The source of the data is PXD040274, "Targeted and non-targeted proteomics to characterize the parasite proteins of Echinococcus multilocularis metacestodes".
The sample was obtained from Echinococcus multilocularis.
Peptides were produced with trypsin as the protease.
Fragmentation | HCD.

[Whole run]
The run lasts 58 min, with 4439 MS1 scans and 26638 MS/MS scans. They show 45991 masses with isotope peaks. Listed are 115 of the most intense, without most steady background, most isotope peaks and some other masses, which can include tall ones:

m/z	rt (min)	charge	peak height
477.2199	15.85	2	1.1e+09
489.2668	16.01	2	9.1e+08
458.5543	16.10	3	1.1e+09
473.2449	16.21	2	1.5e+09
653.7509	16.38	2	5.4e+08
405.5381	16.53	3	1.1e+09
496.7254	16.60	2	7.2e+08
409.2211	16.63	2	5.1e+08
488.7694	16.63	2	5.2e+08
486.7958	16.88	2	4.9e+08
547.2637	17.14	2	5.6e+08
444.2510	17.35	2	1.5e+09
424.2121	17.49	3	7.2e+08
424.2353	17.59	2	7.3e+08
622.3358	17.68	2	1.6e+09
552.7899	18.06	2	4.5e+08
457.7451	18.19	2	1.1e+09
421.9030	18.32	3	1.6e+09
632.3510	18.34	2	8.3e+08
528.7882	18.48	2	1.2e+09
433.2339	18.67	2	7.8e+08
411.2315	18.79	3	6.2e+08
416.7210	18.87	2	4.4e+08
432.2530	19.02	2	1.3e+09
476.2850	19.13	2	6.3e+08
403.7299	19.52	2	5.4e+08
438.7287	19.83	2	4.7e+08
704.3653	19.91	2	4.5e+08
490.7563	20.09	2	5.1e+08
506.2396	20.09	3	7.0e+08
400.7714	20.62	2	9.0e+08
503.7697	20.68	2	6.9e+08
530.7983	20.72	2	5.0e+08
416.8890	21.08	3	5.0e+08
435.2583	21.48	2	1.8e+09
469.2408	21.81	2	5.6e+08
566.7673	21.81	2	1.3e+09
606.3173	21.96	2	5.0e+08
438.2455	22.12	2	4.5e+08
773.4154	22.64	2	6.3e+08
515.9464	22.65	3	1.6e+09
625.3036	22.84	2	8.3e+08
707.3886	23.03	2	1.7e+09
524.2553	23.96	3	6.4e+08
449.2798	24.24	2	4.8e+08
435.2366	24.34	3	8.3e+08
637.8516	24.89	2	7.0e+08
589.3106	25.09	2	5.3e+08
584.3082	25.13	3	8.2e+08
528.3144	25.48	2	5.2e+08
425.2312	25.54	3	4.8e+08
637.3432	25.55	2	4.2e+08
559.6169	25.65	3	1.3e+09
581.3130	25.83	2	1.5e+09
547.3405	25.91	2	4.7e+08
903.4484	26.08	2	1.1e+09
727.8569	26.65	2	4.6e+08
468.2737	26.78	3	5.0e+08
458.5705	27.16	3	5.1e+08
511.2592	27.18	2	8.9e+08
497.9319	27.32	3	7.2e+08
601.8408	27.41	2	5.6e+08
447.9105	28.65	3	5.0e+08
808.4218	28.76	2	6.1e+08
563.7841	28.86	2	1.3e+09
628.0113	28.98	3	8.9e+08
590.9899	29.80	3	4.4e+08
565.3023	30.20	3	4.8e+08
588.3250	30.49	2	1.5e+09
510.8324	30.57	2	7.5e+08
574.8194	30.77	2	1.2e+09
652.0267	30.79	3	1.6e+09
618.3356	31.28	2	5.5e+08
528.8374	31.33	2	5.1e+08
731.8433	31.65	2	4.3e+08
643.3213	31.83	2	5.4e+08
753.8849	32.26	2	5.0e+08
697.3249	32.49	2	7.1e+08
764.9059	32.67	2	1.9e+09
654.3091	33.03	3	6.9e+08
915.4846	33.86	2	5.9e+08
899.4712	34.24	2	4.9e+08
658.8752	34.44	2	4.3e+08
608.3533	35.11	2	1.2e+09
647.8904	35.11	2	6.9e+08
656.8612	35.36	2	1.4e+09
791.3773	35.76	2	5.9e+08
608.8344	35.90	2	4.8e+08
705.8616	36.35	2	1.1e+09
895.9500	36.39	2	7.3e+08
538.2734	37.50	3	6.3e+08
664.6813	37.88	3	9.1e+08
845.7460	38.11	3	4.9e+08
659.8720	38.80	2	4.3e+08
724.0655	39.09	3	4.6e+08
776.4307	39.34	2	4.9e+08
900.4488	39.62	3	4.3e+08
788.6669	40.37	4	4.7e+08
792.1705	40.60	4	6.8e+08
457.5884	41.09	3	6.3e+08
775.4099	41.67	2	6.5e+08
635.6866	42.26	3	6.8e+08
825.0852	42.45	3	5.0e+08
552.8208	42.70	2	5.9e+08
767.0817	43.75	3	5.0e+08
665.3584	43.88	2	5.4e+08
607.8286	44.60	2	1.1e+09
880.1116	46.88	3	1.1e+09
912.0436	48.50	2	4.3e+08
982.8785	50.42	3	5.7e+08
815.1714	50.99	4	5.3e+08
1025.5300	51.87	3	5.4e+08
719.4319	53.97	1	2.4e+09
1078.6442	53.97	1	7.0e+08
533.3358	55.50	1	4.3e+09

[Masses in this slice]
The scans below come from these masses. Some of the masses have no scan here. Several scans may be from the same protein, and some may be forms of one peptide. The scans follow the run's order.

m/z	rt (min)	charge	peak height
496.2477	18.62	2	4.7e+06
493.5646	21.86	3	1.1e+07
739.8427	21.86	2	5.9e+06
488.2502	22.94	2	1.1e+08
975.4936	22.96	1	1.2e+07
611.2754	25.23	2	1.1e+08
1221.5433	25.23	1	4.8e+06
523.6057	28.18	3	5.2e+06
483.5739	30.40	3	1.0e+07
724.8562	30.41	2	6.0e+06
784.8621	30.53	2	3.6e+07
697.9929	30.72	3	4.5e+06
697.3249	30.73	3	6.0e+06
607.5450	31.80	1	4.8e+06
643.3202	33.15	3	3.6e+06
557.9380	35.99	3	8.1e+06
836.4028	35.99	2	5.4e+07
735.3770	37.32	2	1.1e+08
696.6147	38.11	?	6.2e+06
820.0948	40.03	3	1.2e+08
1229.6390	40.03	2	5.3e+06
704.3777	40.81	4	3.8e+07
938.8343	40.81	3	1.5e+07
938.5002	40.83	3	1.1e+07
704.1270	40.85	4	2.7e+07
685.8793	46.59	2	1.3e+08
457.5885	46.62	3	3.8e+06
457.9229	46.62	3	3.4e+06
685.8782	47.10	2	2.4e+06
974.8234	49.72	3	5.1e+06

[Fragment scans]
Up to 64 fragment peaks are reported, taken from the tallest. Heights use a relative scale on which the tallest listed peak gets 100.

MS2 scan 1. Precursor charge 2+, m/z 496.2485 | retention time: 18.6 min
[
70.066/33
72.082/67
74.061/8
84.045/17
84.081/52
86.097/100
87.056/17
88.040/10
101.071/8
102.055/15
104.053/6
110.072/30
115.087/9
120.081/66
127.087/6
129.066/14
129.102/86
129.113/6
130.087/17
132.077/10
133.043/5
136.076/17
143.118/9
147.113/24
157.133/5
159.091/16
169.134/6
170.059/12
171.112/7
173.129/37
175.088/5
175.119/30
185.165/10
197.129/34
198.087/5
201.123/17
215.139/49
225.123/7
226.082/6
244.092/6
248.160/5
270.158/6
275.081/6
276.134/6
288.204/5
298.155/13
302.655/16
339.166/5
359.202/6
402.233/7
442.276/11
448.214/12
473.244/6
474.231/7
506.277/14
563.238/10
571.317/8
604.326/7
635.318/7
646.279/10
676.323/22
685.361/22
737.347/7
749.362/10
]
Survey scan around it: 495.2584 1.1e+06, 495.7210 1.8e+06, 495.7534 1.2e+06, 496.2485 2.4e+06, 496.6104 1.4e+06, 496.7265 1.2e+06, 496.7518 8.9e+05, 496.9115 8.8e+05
Peptide: EINEAM(ox)LR
P(correct): 99%
Protein: L-threonine 3-dehydrogenase, mitochondrial (EmuJ_000511900, A0A068Y017)
Marked peaks: {"175.119": "y1", "288.204": "y2", "506.277": "y4", "635.318": "y5", "749.362": "y6", "442.276": "y4-64", "571.317": "y5-64", "685.361": "y6-64", "225.123": "b2-18", "339.166": "b3-18", "102.055": "a1", "215.139": "a2", "84.045": "imm. E-18", "86.097": "imm. L/I", "87.056": "imm. N", "104.053": "imm. M", "129.113": "imm. R"}
Probable second peptide in the scan: AGFAGDDSPR (2+), giving b2 129.066, b3 276.134, y3 359.202, y4 474.231, y6 646.279

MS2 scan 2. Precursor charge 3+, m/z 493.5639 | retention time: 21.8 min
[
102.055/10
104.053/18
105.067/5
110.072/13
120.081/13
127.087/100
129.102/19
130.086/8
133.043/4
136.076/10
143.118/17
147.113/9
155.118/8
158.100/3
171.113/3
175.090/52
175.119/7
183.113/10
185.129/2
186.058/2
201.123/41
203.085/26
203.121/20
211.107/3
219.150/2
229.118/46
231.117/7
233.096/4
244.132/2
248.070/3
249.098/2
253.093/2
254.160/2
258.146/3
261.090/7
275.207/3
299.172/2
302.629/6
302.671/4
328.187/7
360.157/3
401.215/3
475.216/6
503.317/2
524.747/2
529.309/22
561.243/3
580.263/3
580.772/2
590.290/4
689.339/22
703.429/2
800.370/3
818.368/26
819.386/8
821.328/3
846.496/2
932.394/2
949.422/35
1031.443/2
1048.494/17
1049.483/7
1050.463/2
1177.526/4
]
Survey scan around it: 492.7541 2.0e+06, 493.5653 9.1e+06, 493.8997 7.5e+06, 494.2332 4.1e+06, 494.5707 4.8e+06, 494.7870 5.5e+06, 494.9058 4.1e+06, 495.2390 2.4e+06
Peptide: AMVEVMEC(cam)PREK
P(correct): 99%
Protein: L-threonine 3-dehydrogenase, mitochondrial (EmuJ_000511900, A0A068Y017)
Marked peaks: {"147.113": "y1", "529.309": "y4", "689.339": "y5", "818.368": "y6", "949.422": "y7", "475.216": "y7^2", "1048.494": "y8", "524.747": "y8^2", "1177.526": "y9", "203.085": "b2", "129.102": "y1-18", "130.086": "y1-17", "258.146": "y2-18", "800.370": "y6-18", "932.394": "y7-17", "580.263": "y9-18^2", "175.090": "a2", "328.187": "int. VEV", "360.157": "int. MVE", "102.055": "imm. E", "104.053": "imm. M", "133.043": "imm. C(cam)"}

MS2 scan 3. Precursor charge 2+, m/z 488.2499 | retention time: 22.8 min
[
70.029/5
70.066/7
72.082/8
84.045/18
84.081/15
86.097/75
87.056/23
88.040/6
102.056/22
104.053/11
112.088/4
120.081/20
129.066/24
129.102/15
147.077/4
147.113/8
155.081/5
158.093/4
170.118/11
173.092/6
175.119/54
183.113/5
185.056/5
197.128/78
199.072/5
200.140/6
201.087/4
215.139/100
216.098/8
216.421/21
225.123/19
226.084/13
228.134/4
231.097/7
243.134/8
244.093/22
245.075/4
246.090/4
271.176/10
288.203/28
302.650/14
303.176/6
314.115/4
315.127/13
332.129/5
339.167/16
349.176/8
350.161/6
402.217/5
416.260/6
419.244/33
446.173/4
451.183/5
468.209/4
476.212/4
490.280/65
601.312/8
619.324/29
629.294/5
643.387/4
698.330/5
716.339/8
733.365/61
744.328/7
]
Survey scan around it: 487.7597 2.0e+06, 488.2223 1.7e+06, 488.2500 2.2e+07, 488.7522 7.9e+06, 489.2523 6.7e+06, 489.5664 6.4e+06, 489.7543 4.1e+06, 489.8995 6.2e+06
Against scan 1, this peptide measures about 16.00 Da lighter. The peaks in common include scan 1's y1 and y2. Moved by the same mass: that scan's y4 to 490.280, y5 to 619.324, y6 to 733.365.
Peptide: EINEAMLR
P(correct): 99%
Protein: L-threonine 3-dehydrogenase, mitochondrial (EmuJ_000511900, A0A068Y017)
Marked peaks: {"175.119": "y1", "288.203": "y2", "419.244": "y3", "490.280": "y4", "619.324": "y5", "733.365": "y6", "243.134": "b2", "158.093": "y1-17", "271.176": "y2-17", "402.217": "y3-17", "601.312": "y5-18", "716.339": "y6-17", "225.123": "b2-18", "339.167": "b3-18", "468.209": "b4-18", "102.056": "a1", "215.139": "a2", "173.092": "int. EA-28", "200.140": "int. IN-28", "201.087": "int. EA", "216.098": "int. NE-28", "226.084": "int. NE-18", "228.134": "int. IN", "244.093": "int. NE", "314.115": "int. EAM-18", "315.127": "int. NEA", "332.129": "int. EAM", "446.173": "int. NEAM", "84.045": "imm. E-18", "86.097": "imm. L/I", "87.056": "imm. N", "104.053": "imm. M", "112.088": "imm. R-17"}

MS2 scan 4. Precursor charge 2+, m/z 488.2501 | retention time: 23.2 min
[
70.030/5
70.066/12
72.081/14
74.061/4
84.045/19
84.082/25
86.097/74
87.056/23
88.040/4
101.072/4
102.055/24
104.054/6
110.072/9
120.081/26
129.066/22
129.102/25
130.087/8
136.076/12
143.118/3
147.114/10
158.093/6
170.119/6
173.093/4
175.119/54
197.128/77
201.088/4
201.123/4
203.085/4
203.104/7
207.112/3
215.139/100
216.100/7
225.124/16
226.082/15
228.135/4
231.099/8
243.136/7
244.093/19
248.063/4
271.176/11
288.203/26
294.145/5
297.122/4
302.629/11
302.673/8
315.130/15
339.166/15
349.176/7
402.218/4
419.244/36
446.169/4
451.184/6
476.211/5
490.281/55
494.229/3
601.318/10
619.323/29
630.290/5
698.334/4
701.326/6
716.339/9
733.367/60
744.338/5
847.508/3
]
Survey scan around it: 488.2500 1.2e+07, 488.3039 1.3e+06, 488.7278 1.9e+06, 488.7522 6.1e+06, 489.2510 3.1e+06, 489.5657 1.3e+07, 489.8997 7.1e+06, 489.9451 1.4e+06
The same precursor as scan 3 and at about the same time. Shared peaks include scan 3's b2, y1, y2, y3, y4, y5 and y6.
Peptide: EINEAMLR
P(correct): 99%
Protein: L-threonine 3-dehydrogenase, mitochondrial (EmuJ_000511900, A0A068Y017)
Marked peaks: {"175.119": "y1", "288.203": "y2", "419.244": "y3", "490.281": "y4", "619.323": "y5", "733.367": "y6", "243.136": "b2", "158.093": "y1-17", "271.176": "y2-17", "402.218": "y3-17", "601.318": "y5-18", "716.339": "y6-17", "225.124": "b2-18", "339.166": "b3-18", "102.055": "a1", "215.139": "a2", "173.093": "int. EA-28", "201.088": "int. EA", "203.085": "int. AM", "216.100": "int. NE-28", "226.082": "int. NE-18", "228.135": "int. IN", "244.093": "int. NE", "297.122": "int. NEA-18", "315.130": "int. NEA", "446.169": "int. NEAM", "84.045": "imm. E-18", "86.097": "imm. L/I", "87.056": "imm. N", "104.054": "imm. M"}

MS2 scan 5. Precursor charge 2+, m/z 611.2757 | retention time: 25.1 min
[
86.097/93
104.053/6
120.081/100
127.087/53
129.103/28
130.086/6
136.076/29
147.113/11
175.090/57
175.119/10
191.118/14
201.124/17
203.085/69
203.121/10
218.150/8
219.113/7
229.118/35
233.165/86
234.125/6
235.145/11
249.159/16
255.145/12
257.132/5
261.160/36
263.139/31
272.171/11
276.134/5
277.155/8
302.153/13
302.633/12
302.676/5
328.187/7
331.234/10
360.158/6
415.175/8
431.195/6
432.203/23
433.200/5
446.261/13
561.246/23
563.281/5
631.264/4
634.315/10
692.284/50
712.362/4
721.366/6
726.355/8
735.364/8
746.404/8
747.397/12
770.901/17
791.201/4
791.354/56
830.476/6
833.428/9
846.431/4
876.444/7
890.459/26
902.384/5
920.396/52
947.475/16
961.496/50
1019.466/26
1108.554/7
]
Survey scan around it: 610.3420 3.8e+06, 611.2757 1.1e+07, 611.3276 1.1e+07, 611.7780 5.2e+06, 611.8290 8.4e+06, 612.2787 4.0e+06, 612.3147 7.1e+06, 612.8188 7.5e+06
Compared with scan 2, this peptide measures about 257.13 Da lighter. Shared peaks include scan 2's b2. Shifted by that mass: that scan's y4 to 272.171 (y2 here), y5 to 432.203 (y3 here), y6 to 561.246 (y4 here), y7 to 692.284 (y5 here), y8 to 791.354 (y6 here).
Peptide: AMVEVMEC(cam)PR
P(correct): 99%
Protein: L-threonine 3-dehydrogenase, mitochondrial (EmuJ_000511900, A0A068Y017)
Marked peaks: {"175.119": "y1", "272.171": "y2", "432.203": "y3", "561.246": "y4", "692.284": "y5", "791.354": "y6", "920.396": "y7", "1019.466": "y8", "203.085": "b2", "302.153": "b3", "431.195": "b4", "255.145": "y2-17", "415.175": "y3-17", "902.384": "y7-18", "175.090": "a2", "328.187": "int. VEV", "360.158": "int. MVE", "104.053": "imm. M"}
Probable second peptide in the scan: IFAGSSNVDLAK (2+), giving y1 147.113, y2 218.150, b2 261.160, y3 331.234, y4 446.261, b6 563.281, y7 746.404, y9 890.459, y10 961.496

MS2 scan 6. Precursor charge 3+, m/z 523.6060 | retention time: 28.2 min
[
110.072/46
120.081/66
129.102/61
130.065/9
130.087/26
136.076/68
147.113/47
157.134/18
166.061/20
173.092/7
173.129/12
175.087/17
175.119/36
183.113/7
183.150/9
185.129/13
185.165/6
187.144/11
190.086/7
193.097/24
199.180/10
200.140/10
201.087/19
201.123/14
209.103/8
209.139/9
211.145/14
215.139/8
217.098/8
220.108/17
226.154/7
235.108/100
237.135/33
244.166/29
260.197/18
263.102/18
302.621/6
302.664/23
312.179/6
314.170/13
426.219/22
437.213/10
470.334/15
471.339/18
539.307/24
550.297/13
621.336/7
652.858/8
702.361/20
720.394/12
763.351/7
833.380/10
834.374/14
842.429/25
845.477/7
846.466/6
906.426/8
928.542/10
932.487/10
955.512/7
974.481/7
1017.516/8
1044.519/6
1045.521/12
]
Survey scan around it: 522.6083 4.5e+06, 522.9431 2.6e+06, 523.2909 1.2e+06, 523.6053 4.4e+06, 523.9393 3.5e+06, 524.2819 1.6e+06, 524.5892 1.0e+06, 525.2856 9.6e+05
Peptide: VHAELLGM(ox)YLNHR
P(correct): 99%
Protein: L-threonine 3-dehydrogenase, mitochondrial (EmuJ_000511900, A0A068Y017)
Marked peaks: {"175.119": "y1", "312.179": "y2", "426.219": "y3", "539.307": "y4", "702.361": "y5", "906.426": "y7", "237.135": "b2", "437.213": "b4", "550.297": "b5", "720.394": "b7", "842.429": "y7-64", "955.512": "y8-64", "209.139": "a2", "314.170": "int. AEL", "110.072": "imm. H", "136.076": "imm. Y"}

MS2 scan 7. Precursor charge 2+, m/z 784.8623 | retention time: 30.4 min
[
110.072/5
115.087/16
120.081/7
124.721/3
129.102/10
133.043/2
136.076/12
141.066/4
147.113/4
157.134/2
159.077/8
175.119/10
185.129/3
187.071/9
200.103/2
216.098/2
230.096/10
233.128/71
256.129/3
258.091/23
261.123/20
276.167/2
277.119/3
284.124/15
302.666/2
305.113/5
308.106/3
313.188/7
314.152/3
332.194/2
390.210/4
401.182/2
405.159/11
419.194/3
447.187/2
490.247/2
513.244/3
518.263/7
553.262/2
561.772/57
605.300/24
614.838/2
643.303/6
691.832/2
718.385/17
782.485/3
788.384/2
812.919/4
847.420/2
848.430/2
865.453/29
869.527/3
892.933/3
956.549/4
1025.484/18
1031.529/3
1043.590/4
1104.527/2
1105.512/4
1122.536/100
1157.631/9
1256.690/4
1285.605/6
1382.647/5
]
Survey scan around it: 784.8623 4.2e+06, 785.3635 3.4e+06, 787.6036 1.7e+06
Peptide: GEPYPC(cam)FLSQNTR
P(correct): 99%
Protein: L-threonine 3-dehydrogenase, mitochondrial (EmuJ_000511900, A0A068Y017)
Marked peaks: {"175.119": "y1", "276.167": "y2", "390.210": "y3", "605.300": "y5", "718.385": "y6", "865.453": "y7", "1025.484": "y8", "513.244": "y8^2", "1122.536": "y9", "561.772": "y9^2", "1285.605": "y10", "643.303": "y10^2", "1382.647": "y11", "691.832": "y11^2", "187.071": "b2", "284.124": "b3", "447.187": "b4", "848.430": "y7-17", "1104.527": "y9-18", "1105.512": "y9-17", "553.262": "y9-17^2", "159.077": "a2", "256.129": "a3", "419.194": "a4", "216.098": "int. SQ", "230.096": "int. PC(cam)-28", "233.128": "int. PY-28", "258.091": "int. PC(cam)", "261.123": "int. PY", "308.106": "int. C(cam)F", "405.159": "int. PC(cam)F", "120.081": "imm. F", "133.043": "imm. C(cam)", "136.076": "imm. Y"}
Probable second peptide in the scan: IAQVNSSSGPVQLLR (2+), giving b2 185.129, b3 313.188, y7 782.485, y9 956.549, y10 1043.590, y11 1157.631, y12 1256.690

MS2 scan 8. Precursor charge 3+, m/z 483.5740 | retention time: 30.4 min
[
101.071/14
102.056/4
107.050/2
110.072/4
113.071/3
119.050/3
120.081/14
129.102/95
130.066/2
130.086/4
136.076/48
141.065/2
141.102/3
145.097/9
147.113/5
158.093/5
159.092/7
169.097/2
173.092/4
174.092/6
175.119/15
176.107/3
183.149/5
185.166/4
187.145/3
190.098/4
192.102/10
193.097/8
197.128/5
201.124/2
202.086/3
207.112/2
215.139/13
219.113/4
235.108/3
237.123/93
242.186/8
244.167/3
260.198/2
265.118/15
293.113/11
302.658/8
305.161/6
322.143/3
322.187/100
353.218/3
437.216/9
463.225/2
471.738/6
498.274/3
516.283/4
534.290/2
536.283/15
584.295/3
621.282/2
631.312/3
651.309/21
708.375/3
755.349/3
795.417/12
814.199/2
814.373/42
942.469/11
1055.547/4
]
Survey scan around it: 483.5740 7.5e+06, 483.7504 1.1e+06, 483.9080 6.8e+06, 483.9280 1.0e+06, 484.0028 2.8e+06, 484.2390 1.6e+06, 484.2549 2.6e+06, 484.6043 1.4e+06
Peptide: TYELKYDVDFR
P(correct): 99%
Protein: L-threonine 3-dehydrogenase, mitochondrial (EmuJ_000511900, A0A068Y017)
Marked peaks: {"175.119": "y1", "322.187": "y2", "437.216": "y3", "219.113": "y3^2", "536.283": "y4", "651.309": "y5", "814.373": "y6", "942.469": "y7", "471.738": "y7^2", "1055.547": "y8", "265.118": "b2", "158.093": "y1-17", "305.161": "y2-17", "463.225": "y7-17^2", "237.123": "a2", "242.186": "int. LK", "293.113": "int. YE", "534.290": "int. YELK", "102.056": "imm. E", "120.081": "imm. F", "136.076": "imm. Y"}

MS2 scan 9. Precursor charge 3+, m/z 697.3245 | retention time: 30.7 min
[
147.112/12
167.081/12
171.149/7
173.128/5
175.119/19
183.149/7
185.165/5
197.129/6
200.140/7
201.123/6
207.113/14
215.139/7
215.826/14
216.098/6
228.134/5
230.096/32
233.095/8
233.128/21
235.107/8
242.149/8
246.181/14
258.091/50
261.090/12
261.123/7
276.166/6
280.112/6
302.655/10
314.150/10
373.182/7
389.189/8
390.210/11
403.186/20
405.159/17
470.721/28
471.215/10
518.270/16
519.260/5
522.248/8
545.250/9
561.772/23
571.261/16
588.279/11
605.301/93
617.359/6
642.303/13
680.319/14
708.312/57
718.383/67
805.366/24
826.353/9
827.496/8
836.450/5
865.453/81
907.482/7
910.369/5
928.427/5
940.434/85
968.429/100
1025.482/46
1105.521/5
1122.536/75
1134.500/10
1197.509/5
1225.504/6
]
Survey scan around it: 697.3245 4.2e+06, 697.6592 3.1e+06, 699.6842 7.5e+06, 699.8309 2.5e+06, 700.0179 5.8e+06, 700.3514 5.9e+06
Relative to scan 7, the neutral mass is about 521.24 Da heavier. Shared peaks include that scan's y2, y3, y5, y6, y7, y8, y9 and y9^2. Moved by the same mass: scan 7's b2 to 708.312 (b6 here), b3 to 805.366 (b7 here), b4 to 968.429 (b8 here).
Peptide: YAMRGEPYPC(cam)FLSQNTR
P(correct): 99%
Protein: L-threonine 3-dehydrogenase, mitochondrial (EmuJ_000511900, A0A068Y017)
Marked peaks: {"175.119": "y1", "276.166": "y2", "390.210": "y3", "518.270": "y4", "605.301": "y5", "718.383": "y6", "865.453": "y7", "1025.482": "y8", "1122.536": "y9", "561.772": "y9^2", "928.427": "y15^2", "235.107": "b2", "522.248": "b4", "708.312": "b6", "805.366": "b7", "403.186": "b7^2", "968.429": "b8", "1225.504": "b10", "373.182": "y3-17", "588.279": "y5-17", "207.113": "a2", "680.319": "a6", "940.434": "a8", "173.128": "int. LS-28", "201.123": "int. LS", "216.098": "int. SQ", "230.096": "int. PC(cam)-28", "233.128": "int. PY-28", "258.091": "int. PC(cam)", "261.123": "int. PY", "405.159": "int. PC(cam)F"}

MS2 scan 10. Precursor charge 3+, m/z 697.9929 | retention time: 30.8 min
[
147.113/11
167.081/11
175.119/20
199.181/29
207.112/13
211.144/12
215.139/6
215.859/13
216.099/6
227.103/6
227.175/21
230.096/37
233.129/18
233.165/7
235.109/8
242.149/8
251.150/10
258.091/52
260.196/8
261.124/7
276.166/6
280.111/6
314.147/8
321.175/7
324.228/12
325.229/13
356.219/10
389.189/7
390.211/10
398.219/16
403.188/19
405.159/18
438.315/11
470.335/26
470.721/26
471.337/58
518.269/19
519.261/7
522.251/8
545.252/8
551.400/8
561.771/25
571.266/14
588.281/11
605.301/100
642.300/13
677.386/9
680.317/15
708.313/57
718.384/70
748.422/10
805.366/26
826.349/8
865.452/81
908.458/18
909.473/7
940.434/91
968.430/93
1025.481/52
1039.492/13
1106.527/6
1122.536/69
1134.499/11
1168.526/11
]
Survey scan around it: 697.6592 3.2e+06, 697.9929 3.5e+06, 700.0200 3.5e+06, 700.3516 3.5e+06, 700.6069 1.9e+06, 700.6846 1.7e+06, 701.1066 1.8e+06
Peptide: YAMRGEPYPC(cam)FLSQNTR with an M+2 precursor
P(correct): 99%
Protein: L-threonine 3-dehydrogenase, mitochondrial (EmuJ_000511900, A0A068Y017)
Marked peaks: {"175.119": "y1", "276.166": "y2", "390.211": "y3", "518.269": "y4", "605.301": "y5", "718.384": "y6", "865.452": "y7", "1025.481": "y8", "1122.536": "y9", "561.771": "y9^2", "235.109": "b2", "522.251": "b4", "708.313": "b6", "805.366": "b7", "403.188": "b7^2", "968.430": "b8", "207.112": "a2", "680.317": "a6", "940.434": "a8", "216.099": "int. SQ", "227.103": "int. EP", "230.096": "int. PC(cam)-28", "233.129": "int. PY-28", "258.091": "int. PC(cam)", "261.124": "int. PY", "405.159": "int. PC(cam)F"}

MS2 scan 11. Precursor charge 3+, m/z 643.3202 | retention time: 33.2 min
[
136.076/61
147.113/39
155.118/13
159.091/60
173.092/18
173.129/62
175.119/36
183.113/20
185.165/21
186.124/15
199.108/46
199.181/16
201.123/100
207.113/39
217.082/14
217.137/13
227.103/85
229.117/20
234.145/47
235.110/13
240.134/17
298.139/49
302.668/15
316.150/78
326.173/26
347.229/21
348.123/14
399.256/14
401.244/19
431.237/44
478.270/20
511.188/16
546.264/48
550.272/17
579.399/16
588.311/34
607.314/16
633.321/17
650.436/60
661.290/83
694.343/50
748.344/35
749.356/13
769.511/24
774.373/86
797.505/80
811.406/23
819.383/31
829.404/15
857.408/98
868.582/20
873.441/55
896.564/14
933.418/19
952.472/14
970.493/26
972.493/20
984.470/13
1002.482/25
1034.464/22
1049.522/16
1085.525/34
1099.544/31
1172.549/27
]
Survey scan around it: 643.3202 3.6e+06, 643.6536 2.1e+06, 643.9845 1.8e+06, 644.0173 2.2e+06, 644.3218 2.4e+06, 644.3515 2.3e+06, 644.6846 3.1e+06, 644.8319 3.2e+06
Peptide: QKIADSWPEVLDDANAR
P(correct): 99%
Protein: L-threonine 3-dehydrogenase, mitochondrial (EmuJ_000511900, A0A068Y017)
Marked peaks: {"175.119": "y1", "431.237": "y4", "546.264": "y5", "661.290": "y6", "774.373": "y7", "873.441": "y8", "1002.482": "y9", "1099.544": "y10", "550.272": "y10^2", "749.356": "b13^2", "984.470": "y9-18", "240.134": "b2-17", "811.406": "b7-18", "326.173": "int. PEV", "159.091": "imm. W"}
Probable second peptide in the scan: LRVPIAFVTNAC(cam)GNAQAK (3+), giving y1 147.113, b5 579.399, y6 588.311, b6 650.436, y7 748.344, b7 797.505, y8 819.383, y9 933.418, y10 1034.464

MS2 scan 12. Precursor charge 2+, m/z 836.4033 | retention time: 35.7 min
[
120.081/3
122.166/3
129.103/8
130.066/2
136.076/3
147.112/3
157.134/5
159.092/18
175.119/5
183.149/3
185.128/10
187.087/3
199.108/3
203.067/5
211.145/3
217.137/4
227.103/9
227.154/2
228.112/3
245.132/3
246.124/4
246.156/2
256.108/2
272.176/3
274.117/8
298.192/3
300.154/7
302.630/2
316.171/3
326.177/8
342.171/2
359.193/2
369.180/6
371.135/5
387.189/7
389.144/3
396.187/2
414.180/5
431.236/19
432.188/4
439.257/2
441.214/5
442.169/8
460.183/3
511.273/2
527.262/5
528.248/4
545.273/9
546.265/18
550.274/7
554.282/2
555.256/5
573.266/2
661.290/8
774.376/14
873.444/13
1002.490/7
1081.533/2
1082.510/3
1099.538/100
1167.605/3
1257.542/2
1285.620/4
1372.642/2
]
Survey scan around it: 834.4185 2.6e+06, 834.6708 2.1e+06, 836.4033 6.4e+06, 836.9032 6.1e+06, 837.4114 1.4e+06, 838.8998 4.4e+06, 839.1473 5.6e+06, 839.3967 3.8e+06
Relative to scan 11, this peptide measures about 256.15 Da lighter. Recurring here: that scan's y4, y5, y6, y7, y8, y9, y10 and y10^2.
Peptide: IADSWPEVLDDANAR
P(correct): 99%
Protein: L-threonine 3-dehydrogenase, mitochondrial (EmuJ_000511900, A0A068Y017)
Marked peaks: {"175.119": "y1", "246.156": "y2", "431.236": "y4", "546.265": "y5", "661.290": "y6", "774.376": "y7", "873.444": "y8", "1002.490": "y9", "1099.538": "y10", "550.274": "y10^2", "1285.620": "y11", "1372.642": "y12", "185.128": "b2", "300.154": "b3", "387.189": "b4", "573.266": "b5", "528.248": "y5-18", "1081.533": "y10-18", "1082.510": "y10-17", "369.180": "b4-18", "555.256": "b5-18", "157.134": "a2", "359.193": "a4", "545.273": "a5", "199.108": "int. PE-28", "203.067": "int. DS", "227.103": "int. PE", "246.124": "int. SW-28", "256.108": "int. SW-18", "274.117": "int. SW", "371.135": "int. DSW-18", "389.144": "int. DSW", "439.257": "int. PEVL", "460.183": "int. ADSW", "554.282": "int. PEVLD", "159.092": "imm. W"}

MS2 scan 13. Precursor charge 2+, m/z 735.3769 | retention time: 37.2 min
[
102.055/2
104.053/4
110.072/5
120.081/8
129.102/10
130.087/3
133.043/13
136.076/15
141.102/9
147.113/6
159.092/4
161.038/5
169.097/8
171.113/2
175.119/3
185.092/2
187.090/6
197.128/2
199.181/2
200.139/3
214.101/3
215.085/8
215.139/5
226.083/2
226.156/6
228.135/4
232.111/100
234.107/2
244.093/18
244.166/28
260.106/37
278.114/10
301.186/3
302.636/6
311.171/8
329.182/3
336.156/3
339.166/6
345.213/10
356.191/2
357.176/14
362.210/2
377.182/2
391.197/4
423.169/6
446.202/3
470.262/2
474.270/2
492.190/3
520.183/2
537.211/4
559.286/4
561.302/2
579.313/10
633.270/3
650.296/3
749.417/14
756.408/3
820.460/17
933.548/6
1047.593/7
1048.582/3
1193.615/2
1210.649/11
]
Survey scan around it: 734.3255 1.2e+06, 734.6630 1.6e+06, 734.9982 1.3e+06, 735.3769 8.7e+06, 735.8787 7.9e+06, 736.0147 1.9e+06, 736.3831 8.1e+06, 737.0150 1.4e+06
Peptide: C(cam)VYNLAGISFTPK
P(correct): 99%
Protein: L-threonine 3-dehydrogenase, mitochondrial (EmuJ_000511900, A0A068Y017)
Marked peaks: {"147.113": "y1", "244.166": "y2", "345.213": "y3", "579.313": "y5", "749.417": "y7", "820.460": "y8", "933.548": "y9", "1210.649": "y11", "260.106": "b2", "423.169": "b3", "537.211": "b4", "650.296": "b5", "129.102": "y1-18", "130.087": "y1-17", "226.156": "y2-18", "474.270": "y4-18", "561.302": "y5-18", "1193.615": "y11-17", "520.183": "b4-17", "633.270": "b5-17", "133.043": "a1", "232.111": "a2", "171.113": "int. GI", "200.139": "int. NL-28", "228.135": "int. NL", "278.114": "int. YN", "329.182": "int. AGIS", "336.156": "int. SFT", "356.191": "int. NLAG", "377.182": "int. VYN", "391.197": "int. YNL", "120.081": "imm. F", "136.076": "imm. Y"}

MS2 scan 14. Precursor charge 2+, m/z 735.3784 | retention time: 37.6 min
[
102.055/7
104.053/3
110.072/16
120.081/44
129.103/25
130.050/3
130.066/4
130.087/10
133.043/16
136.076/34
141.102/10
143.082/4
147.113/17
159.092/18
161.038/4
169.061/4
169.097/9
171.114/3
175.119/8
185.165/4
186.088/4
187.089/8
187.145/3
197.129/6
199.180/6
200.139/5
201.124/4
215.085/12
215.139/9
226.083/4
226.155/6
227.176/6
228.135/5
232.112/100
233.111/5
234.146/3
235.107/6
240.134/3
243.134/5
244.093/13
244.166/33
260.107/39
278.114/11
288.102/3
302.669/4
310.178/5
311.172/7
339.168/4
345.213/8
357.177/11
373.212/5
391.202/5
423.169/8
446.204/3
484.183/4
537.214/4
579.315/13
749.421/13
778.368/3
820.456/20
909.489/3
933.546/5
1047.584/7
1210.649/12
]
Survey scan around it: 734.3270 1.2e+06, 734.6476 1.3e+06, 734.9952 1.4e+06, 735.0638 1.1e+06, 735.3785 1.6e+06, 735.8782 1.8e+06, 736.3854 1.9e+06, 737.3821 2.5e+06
The same precursor as scan 13 and at about the same time. Recurring here: that scan's y1, y2, y3, y5, y7, y8, y9 and y11.
Peptide: C(cam)VYNLAGISFTPK
P(correct): 99%
Protein: L-threonine 3-dehydrogenase, mitochondrial (EmuJ_000511900, A0A068Y017)
Marked peaks: {"147.113": "y1", "244.166": "y2", "345.213": "y3", "579.315": "y5", "749.421": "y7", "820.456": "y8", "933.546": "y9", "1047.584": "y10", "1210.649": "y11", "260.107": "b2", "423.169": "b3", "537.214": "b4", "129.103": "y1-18", "130.087": "y1-17", "226.155": "y2-18", "133.043": "a1", "232.112": "a2", "171.114": "int. GI", "200.139": "int. NL-28", "201.124": "int. IS", "228.135": "int. NL", "235.107": "int. SF", "278.114": "int. YN", "120.081": "imm. F", "136.076": "imm. Y"}

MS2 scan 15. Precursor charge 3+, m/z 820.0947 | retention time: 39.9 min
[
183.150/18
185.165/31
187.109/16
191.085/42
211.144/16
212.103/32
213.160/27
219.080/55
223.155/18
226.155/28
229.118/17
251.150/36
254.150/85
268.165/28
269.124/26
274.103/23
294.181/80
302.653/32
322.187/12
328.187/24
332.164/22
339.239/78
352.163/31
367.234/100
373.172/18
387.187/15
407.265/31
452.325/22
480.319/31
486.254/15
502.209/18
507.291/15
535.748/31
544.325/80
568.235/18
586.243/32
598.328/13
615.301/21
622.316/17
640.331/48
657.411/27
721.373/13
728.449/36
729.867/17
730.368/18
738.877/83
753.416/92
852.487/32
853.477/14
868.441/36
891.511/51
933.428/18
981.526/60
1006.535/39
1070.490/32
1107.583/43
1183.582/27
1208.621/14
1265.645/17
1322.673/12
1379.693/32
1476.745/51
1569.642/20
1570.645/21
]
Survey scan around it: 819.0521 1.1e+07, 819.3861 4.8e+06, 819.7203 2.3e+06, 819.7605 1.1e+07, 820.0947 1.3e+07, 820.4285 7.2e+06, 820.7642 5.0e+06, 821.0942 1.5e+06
Peptide: LPGVISADVEPGGGTTDYAIHIFK with an M+1 precursor
P(correct): 99%
Protein: L-threonine 3-dehydrogenase, mitochondrial (EmuJ_000511900, A0A068Y017)
Marked peaks: {"294.181": "y2", "407.265": "y3", "544.325": "y4", "657.411": "y5", "728.449": "y6", "891.511": "y7", "1006.535": "y8", "1107.583": "y9", "1208.621": "y10", "1265.645": "y11", "1322.673": "y12", "1379.693": "y13", "1476.745": "y14", "738.877": "y14^2", "211.144": "b2", "268.165": "b3", "367.234": "b4", "480.319": "b5", "753.416": "b8", "852.487": "b9", "981.526": "b10", "729.867": "y14-18^2", "730.368": "y14-17^2", "183.150": "a2", "339.239": "a4", "452.325": "a5", "185.165": "int. VI-28", "212.103": "int. PGG", "213.160": "int. VI", "223.155": "int. IH-28", "229.118": "int. VE", "251.150": "int. IH", "254.150": "int. PGV", "269.124": "int. PGGG", "274.103": "int. SAD", "322.187": "int. AIH", "373.172": "int. SADV", "387.187": "int. ISAD"}

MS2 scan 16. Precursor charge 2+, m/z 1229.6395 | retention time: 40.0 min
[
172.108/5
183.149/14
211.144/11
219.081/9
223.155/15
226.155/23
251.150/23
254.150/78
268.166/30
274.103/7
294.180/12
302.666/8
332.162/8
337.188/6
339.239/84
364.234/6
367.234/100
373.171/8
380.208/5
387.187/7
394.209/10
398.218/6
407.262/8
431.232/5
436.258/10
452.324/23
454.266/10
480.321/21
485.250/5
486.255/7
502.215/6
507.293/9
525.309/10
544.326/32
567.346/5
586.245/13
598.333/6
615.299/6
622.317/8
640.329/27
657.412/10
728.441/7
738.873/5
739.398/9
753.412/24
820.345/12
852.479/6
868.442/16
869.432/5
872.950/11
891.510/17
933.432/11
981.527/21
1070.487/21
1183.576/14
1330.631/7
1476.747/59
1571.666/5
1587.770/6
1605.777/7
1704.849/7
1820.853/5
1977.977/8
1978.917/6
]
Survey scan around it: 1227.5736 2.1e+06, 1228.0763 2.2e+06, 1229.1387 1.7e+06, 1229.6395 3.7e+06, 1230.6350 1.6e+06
Peptide: LPGVISADVEPGGGTTDYAIHIFK with an M+1 precursor
P(correct): 99%
Protein: L-threonine 3-dehydrogenase, mitochondrial (EmuJ_000511900, A0A068Y017)
Marked peaks: {"294.180": "y2", "407.262": "y3", "544.326": "y4", "657.412": "y5", "728.441": "y6", "891.510": "y7", "1476.747": "y14", "738.873": "y14^2", "1605.777": "y15", "1704.849": "y16", "1977.977": "y19", "211.144": "b2", "268.166": "b3", "367.234": "b4", "480.321": "b5", "567.346": "b6", "753.412": "b8", "852.479": "b9", "981.527": "b10", "1587.770": "y15-18", "183.149": "a2", "339.239": "a4", "452.324": "a5", "223.155": "int. IH-28", "251.150": "int. IH", "254.150": "int. PGV", "274.103": "int. SAD", "364.234": "int. IHI", "373.171": "int. SADV", "387.187": "int. ISAD", "398.218": "int. HIF", "454.266": "int. PGVIS", "485.250": "int. YAIH"}

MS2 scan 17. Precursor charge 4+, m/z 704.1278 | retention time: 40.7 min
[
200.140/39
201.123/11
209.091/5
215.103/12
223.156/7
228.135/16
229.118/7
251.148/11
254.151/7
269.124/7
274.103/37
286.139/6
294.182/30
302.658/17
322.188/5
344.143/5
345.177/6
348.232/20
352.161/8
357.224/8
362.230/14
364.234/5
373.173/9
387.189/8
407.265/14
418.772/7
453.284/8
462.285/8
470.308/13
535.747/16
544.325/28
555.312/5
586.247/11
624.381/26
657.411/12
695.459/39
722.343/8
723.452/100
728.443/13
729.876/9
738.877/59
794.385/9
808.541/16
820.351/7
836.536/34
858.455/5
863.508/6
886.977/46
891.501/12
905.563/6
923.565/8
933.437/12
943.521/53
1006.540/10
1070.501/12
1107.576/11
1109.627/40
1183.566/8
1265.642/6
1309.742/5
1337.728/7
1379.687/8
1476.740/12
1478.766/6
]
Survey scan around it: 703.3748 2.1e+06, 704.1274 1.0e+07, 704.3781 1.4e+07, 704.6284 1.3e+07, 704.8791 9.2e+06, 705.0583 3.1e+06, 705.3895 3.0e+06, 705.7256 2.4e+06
Peptide: SLRLPGVISADVEPGGGTTDYAIHIFK
P(correct): 99%
Protein: L-threonine 3-dehydrogenase, mitochondrial (EmuJ_000511900, A0A068Y017)
Marked peaks: {"294.182": "y2", "407.265": "y3", "544.325": "y4", "657.411": "y5", "728.443": "y6", "891.501": "y7", "1006.540": "y8", "1107.576": "y9", "1265.642": "y11", "1379.687": "y13", "1476.740": "y14", "738.877": "y14^2", "201.123": "b2", "357.224": "b3", "470.308": "b4", "624.381": "b6", "723.452": "b7", "362.230": "b7^2", "836.536": "b8", "418.772": "b8^2", "923.565": "b9", "462.285": "b9^2", "1109.627": "b11", "555.312": "b11^2", "1337.728": "b13", "729.876": "y14-18^2", "794.385": "y15-18^2", "453.284": "b4-17", "905.563": "b9-18", "695.459": "a7", "808.541": "a8", "1309.742": "a13", "215.103": "int. DV", "223.156": "int. IH-28", "229.118": "int. VE", "251.148": "int. IH", "254.151": "int. PGV", "269.124": "int. PGGG", "274.103": "int. SAD", "286.139": "int. ADV", "322.188": "int. AIH", "344.143": "int. DVE", "364.234": "int. IHI", "373.173": "int. SADV", "387.189": "int. ISAD"}

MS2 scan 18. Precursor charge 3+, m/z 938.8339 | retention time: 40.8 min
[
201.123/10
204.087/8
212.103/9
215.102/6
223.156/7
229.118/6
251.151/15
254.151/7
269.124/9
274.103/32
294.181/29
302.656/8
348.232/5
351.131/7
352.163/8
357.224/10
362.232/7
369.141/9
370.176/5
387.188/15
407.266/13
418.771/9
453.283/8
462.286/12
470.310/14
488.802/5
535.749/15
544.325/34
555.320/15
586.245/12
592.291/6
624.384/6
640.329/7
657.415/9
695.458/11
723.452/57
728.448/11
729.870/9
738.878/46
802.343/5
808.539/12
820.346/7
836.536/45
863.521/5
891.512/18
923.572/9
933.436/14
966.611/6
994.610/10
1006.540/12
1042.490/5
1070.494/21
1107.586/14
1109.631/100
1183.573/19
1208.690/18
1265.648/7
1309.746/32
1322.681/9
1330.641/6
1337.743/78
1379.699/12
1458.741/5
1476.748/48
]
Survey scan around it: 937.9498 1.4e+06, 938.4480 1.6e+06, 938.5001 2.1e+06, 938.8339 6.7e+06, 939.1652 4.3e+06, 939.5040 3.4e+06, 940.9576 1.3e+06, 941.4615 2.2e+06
Peptide: SLRLPGVISADVEPGGGTTDYAIHIFK with an M+1 precursor
P(correct): 99%
Protein: L-threonine 3-dehydrogenase, mitochondrial (EmuJ_000511900, A0A068Y017)
Marked peaks: {"294.181": "y2", "407.266": "y3", "544.325": "y4", "657.415": "y5", "728.448": "y6", "891.512": "y7", "1006.540": "y8", "1107.586": "y9", "1265.648": "y11", "1322.681": "y12", "1379.699": "y13", "1476.748": "y14", "738.878": "y14^2", "201.123": "b2", "357.224": "b3", "470.310": "b4", "624.384": "b6", "723.452": "b7", "362.232": "b7^2", "836.536": "b8", "418.771": "b8^2", "923.572": "b9", "462.286": "b9^2", "994.610": "b10", "1109.631": "b11", "555.320": "b11^2", "1208.690": "b12", "1337.743": "b13", "1458.741": "y14-18", "729.870": "y14-18^2", "453.283": "b4-17", "488.802": "b10-18^2", "695.458": "a7", "808.539": "a8", "966.611": "a10", "1309.746": "a13", "212.103": "int. PGG", "215.102": "int. DV", "223.156": "int. IH-28", "229.118": "int. VE", "251.151": "int. IH", "254.151": "int. PGV", "269.124": "int. PGGG", "274.103": "int. SAD", "387.188": "int. ISAD"}

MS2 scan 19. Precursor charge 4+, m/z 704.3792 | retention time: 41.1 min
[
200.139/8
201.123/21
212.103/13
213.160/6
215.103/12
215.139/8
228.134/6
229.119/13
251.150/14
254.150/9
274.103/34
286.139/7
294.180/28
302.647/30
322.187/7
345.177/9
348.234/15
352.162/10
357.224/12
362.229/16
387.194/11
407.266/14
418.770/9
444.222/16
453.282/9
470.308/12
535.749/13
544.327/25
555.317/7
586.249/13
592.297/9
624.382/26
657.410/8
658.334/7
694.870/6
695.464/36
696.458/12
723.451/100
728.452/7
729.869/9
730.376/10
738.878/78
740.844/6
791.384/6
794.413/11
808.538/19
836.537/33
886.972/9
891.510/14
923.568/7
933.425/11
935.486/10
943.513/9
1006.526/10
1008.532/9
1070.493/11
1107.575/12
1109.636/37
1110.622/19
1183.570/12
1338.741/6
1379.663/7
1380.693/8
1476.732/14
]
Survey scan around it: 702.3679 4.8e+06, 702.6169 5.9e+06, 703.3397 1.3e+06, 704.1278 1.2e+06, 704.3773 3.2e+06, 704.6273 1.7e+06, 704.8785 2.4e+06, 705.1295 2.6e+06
Peptide: SLRLPGVISADVEPGGGTTDYAIHIFK with an M+1 precursor
P(correct): 99%
Protein: L-threonine 3-dehydrogenase, mitochondrial (EmuJ_000511900, A0A068Y017)
Marked peaks: {"294.180": "y2", "407.266": "y3", "544.327": "y4", "657.410": "y5", "728.452": "y6", "891.510": "y7", "1006.526": "y8", "1107.575": "y9", "1476.732": "y14", "738.878": "y14^2", "201.123": "b2", "357.224": "b3", "470.308": "b4", "624.382": "b6", "723.451": "b7", "362.229": "b7^2", "836.537": "b8", "418.770": "b8^2", "923.568": "b9", "1109.636": "b11", "555.317": "b11^2", "729.869": "y14-18^2", "453.282": "b4-17", "808.538": "a8", "212.103": "int. PGG", "213.160": "int. VI", "215.103": "int. DV", "229.119": "int. VE", "251.150": "int. IH", "254.150": "int. PGV", "274.103": "int. SAD", "286.139": "int. ADV", "322.187": "int. AIH", "730.376": "y14-18^2+i"}

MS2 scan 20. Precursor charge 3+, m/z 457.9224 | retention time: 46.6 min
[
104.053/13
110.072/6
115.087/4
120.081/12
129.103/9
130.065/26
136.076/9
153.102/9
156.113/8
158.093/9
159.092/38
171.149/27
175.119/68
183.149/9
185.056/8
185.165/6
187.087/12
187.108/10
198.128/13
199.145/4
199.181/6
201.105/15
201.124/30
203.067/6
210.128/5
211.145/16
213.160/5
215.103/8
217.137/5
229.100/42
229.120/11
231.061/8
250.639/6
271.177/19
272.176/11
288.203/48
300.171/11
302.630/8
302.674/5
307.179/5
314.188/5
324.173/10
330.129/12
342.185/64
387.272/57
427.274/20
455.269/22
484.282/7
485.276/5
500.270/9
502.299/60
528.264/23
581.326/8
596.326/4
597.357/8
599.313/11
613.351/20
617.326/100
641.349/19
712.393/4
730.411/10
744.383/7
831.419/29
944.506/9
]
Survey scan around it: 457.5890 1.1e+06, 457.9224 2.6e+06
Peptide: LPMIWIDDVIR with an M+1 precursor
P(correct): 99%
Protein: L-threonine 3-dehydrogenase, mitochondrial (EmuJ_000511900, A0A068Y017)
Marked peaks: {"175.119": "y1", "288.203": "y2", "387.272": "y3", "502.299": "y4", "617.326": "y5", "730.411": "y6", "211.145": "b2", "342.185": "b3", "455.269": "b4", "641.349": "b5", "158.093": "y1-17", "271.177": "y2-17", "485.276": "y4-17", "599.313": "y5-18", "712.393": "y6-18", "324.173": "b3-18", "183.149": "a2", "314.188": "a3", "427.274": "a4", "613.351": "a5", "185.165": "int. VI-28", "187.108": "int. DV-28", "201.105": "int. PM-28", "201.124": "int. ID-28", "203.067": "int. DD-28", "213.160": "int. VI", "215.103": "int. DV", "229.100": "int. PM", "229.120": "int. ID", "231.061": "int. DD", "272.176": "int. IW-28", "300.171": "int. IW", "330.129": "int. DDV", "528.264": "int. PMIW", "104.053": "imm. M", "159.092": "imm. W"}

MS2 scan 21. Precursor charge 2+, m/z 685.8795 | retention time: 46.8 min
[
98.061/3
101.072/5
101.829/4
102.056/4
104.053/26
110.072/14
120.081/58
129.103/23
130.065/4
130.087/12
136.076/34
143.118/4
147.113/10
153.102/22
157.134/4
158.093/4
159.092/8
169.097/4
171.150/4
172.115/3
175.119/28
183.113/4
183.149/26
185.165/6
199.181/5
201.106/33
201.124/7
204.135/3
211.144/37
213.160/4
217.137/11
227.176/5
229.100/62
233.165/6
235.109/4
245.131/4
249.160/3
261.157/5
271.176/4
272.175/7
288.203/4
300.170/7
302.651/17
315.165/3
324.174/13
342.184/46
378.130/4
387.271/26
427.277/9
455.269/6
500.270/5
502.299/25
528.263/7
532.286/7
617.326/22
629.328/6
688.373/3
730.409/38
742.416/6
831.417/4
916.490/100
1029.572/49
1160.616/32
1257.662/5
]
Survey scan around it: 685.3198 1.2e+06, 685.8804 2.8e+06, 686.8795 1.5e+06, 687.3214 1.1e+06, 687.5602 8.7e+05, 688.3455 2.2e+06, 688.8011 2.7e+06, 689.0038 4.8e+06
Peptide: LPMIWIDDVIR
P(correct): 99%
Protein: L-threonine 3-dehydrogenase, mitochondrial (EmuJ_000511900, A0A068Y017)
Marked peaks: {"175.119": "y1", "288.203": "y2", "387.271": "y3", "502.299": "y4", "617.326": "y5", "730.409": "y6", "916.490": "y7", "1029.572": "y8", "1160.616": "y9", "1257.662": "y10", "211.144": "b2", "342.184": "b3", "455.269": "b4", "158.093": "y1-17", "271.176": "y2-17", "324.174": "b3-18", "183.149": "a2", "427.277": "a4", "185.165": "int. VI-28", "201.106": "int. PM-28", "213.160": "int. VI", "217.137": "int. MI-28", "229.100": "int. PM", "245.131": "int. MI", "272.175": "int. IW-28", "300.170": "int. IW", "528.263": "int. PMIW", "104.053": "imm. M", "159.092": "imm. W"}

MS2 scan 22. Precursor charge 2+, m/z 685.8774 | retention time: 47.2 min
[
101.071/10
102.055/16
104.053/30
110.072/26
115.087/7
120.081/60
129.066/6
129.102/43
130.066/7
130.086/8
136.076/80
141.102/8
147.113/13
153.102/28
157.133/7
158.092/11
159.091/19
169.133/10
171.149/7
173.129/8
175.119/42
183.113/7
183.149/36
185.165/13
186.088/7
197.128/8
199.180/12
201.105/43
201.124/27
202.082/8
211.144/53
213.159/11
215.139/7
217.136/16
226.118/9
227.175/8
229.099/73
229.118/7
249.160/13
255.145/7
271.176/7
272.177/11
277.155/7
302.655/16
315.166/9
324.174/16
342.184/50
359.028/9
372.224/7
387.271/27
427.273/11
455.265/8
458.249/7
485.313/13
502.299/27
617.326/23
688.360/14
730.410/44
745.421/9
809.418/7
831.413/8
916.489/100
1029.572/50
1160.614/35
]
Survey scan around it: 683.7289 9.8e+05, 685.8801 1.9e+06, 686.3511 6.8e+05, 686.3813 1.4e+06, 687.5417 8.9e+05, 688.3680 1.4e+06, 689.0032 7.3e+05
Same precursor as scan 21 and at about the same time. Recurring here: scan 21's y1, y3, y4, y5, y6, y7, y8 and y9.
Peptide: LPMIWIDDVIR
P(correct): 99%
Protein: L-threonine 3-dehydrogenase, mitochondrial (EmuJ_000511900, A0A068Y017)
Marked peaks: {"175.119": "y1", "387.271": "y3", "502.299": "y4", "617.326": "y5", "730.410": "y6", "916.489": "y7", "1029.572": "y8", "1160.614": "y9", "211.144": "b2", "342.184": "b3", "455.265": "b4", "158.092": "y1-17", "271.176": "y2-17", "324.174": "b3-18", "183.149": "a2", "427.273": "a4", "185.165": "int. VI-28", "201.105": "int. PM-28", "201.124": "int. ID-28", "213.159": "int. VI", "229.099": "int. PM", "229.118": "int. ID", "104.053": "imm. M", "159.091": "imm. W"}

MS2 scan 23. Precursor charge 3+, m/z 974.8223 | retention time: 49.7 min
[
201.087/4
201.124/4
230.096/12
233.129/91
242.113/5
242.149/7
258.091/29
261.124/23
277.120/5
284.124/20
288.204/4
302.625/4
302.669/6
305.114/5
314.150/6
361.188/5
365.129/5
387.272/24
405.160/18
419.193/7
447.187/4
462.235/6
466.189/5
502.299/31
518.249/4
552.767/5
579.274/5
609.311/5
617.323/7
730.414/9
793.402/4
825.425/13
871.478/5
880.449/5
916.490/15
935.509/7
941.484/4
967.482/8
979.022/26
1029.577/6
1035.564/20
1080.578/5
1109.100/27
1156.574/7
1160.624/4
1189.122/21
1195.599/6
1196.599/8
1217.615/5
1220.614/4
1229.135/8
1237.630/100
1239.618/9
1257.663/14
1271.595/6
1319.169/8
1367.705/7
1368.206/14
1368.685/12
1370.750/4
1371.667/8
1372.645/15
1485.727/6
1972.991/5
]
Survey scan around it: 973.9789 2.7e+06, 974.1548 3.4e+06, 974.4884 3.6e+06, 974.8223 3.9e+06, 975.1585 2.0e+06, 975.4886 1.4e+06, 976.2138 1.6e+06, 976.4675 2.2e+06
Peptide: GEPYPC(cam)FLSQNTRLPMIWIDDVIR with an M+2 precursor
P(correct): 99%
Protein: L-threonine 3-dehydrogenase, mitochondrial (EmuJ_000511900, A0A068Y017)
Marked peaks: {"288.204": "y2", "387.272": "y3", "502.299": "y4", "617.323": "y5", "730.414": "y6", "916.490": "y7", "1029.577": "y8", "1160.624": "y9", "1257.663": "y10", "1370.750": "y11", "871.478": "y14^2", "935.509": "y15^2", "979.022": "y16^2", "1035.564": "y17^2", "1109.100": "y18^2", "1189.122": "y19^2", "1237.630": "y20^2", "1319.169": "y21^2", "1367.705": "y22^2", "284.124": "b3", "447.187": "b4", "1229.135": "y20-17^2", "419.193": "a4", "201.124": "int. LS", "230.096": "int. PC(cam)-28", "233.129": "int. PY-28", "258.091": "int. PC(cam)", "261.124": "int. PY", "405.160": "int. PC(cam)F", "1368.206": "y22^2+i"}

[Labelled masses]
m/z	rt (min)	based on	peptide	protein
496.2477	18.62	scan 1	EINEAM(ox)LR	L-threonine 3-dehydrogenase, mitochondrial (A0A068Y017)
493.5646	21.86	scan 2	AMVEVMEC(cam)PREK	L-threonine 3-dehydrogenase, mitochondrial (A0A068Y017)
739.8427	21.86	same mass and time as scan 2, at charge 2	AMVEVMEC(cam)PREK	L-threonine 3-dehydrogenase, mitochondrial (A0A068Y017)
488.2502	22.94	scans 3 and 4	EINEAMLR	L-threonine 3-dehydrogenase, mitochondrial (A0A068Y017)
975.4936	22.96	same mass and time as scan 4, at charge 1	EINEAMLR	L-threonine 3-dehydrogenase, mitochondrial (A0A068Y017)
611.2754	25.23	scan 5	AMVEVMEC(cam)PR	L-threonine 3-dehydrogenase, mitochondrial (A0A068Y017)
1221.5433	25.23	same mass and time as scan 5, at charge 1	AMVEVMEC(cam)PR	L-threonine 3-dehydrogenase, mitochondrial (A0A068Y017)
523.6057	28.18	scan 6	VHAELLGM(ox)YLNHR	L-threonine 3-dehydrogenase, mitochondrial (A0A068Y017)
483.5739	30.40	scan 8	TYELKYDVDFR	L-threonine 3-dehydrogenase, mitochondrial (A0A068Y017)
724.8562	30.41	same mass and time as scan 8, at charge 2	TYELKYDVDFR	L-threonine 3-dehydrogenase, mitochondrial (A0A068Y017)
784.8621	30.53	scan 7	GEPYPC(cam)FLSQNTR	L-threonine 3-dehydrogenase, mitochondrial (A0A068Y017)
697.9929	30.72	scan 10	YAMRGEPYPC(cam)FLSQNTR with an M+2 precursor	L-threonine 3-dehydrogenase, mitochondrial (A0A068Y017)
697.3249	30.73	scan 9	YAMRGEPYPC(cam)FLSQNTR	L-threonine 3-dehydrogenase, mitochondrial (A0A068Y017)
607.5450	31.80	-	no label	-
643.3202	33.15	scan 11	QKIADSWPEVLDDANAR	L-threonine 3-dehydrogenase, mitochondrial (A0A068Y017)
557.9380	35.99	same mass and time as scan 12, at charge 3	IADSWPEVLDDANAR	L-threonine 3-dehydrogenase, mitochondrial (A0A068Y017)
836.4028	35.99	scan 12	IADSWPEVLDDANAR	L-threonine 3-dehydrogenase, mitochondrial (A0A068Y017)
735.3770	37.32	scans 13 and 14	C(cam)VYNLAGISFTPK	L-threonine 3-dehydrogenase, mitochondrial (A0A068Y017)
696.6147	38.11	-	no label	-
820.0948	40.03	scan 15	LPGVISADVEPGGGTTDYAIHIFK with an M+1 precursor	L-threonine 3-dehydrogenase, mitochondrial (A0A068Y017)
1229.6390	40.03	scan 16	LPGVISADVEPGGGTTDYAIHIFK with an M+1 precursor	L-threonine 3-dehydrogenase, mitochondrial (A0A068Y017)
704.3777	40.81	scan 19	SLRLPGVISADVEPGGGTTDYAIHIFK with an M+1 precursor	L-threonine 3-dehydrogenase, mitochondrial (A0A068Y017)
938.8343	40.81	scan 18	SLRLPGVISADVEPGGGTTDYAIHIFK with an M+1 precursor	L-threonine 3-dehydrogenase, mitochondrial (A0A068Y017)
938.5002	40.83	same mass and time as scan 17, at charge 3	SLRLPGVISADVEPGGGTTDYAIHIFK	L-threonine 3-dehydrogenase, mitochondrial (A0A068Y017)
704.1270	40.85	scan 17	SLRLPGVISADVEPGGGTTDYAIHIFK	L-threonine 3-dehydrogenase, mitochondrial (A0A068Y017)
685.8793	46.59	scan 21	LPMIWIDDVIR	L-threonine 3-dehydrogenase, mitochondrial (A0A068Y017)
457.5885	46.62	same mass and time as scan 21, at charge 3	LPMIWIDDVIR	L-threonine 3-dehydrogenase, mitochondrial (A0A068Y017)
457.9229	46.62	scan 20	LPMIWIDDVIR with an M+1 precursor	L-threonine 3-dehydrogenase, mitochondrial (A0A068Y017)
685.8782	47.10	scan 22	LPMIWIDDVIR	L-threonine 3-dehydrogenase, mitochondrial (A0A068Y017)
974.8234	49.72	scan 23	GEPYPC(cam)FLSQNTRLPMIWIDDVIR with an M+2 precursor	L-threonine 3-dehydrogenase, mitochondrial (A0A068Y017)

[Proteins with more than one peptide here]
- Scans 1, 2, 3, 4, 5, 6, 7, 8, 9, 10, 11, 12, 13, 14, 15, 16, 17, 18, 19, 20, 21, 22 and 23: 14 peptides of L-threonine 3-dehydrogenase, mitochondrial (EmuJ_000511900, A0A068Y017). These scans cover residues 186-198, 205-271, 275-295 and 308-335 of its 362 residues.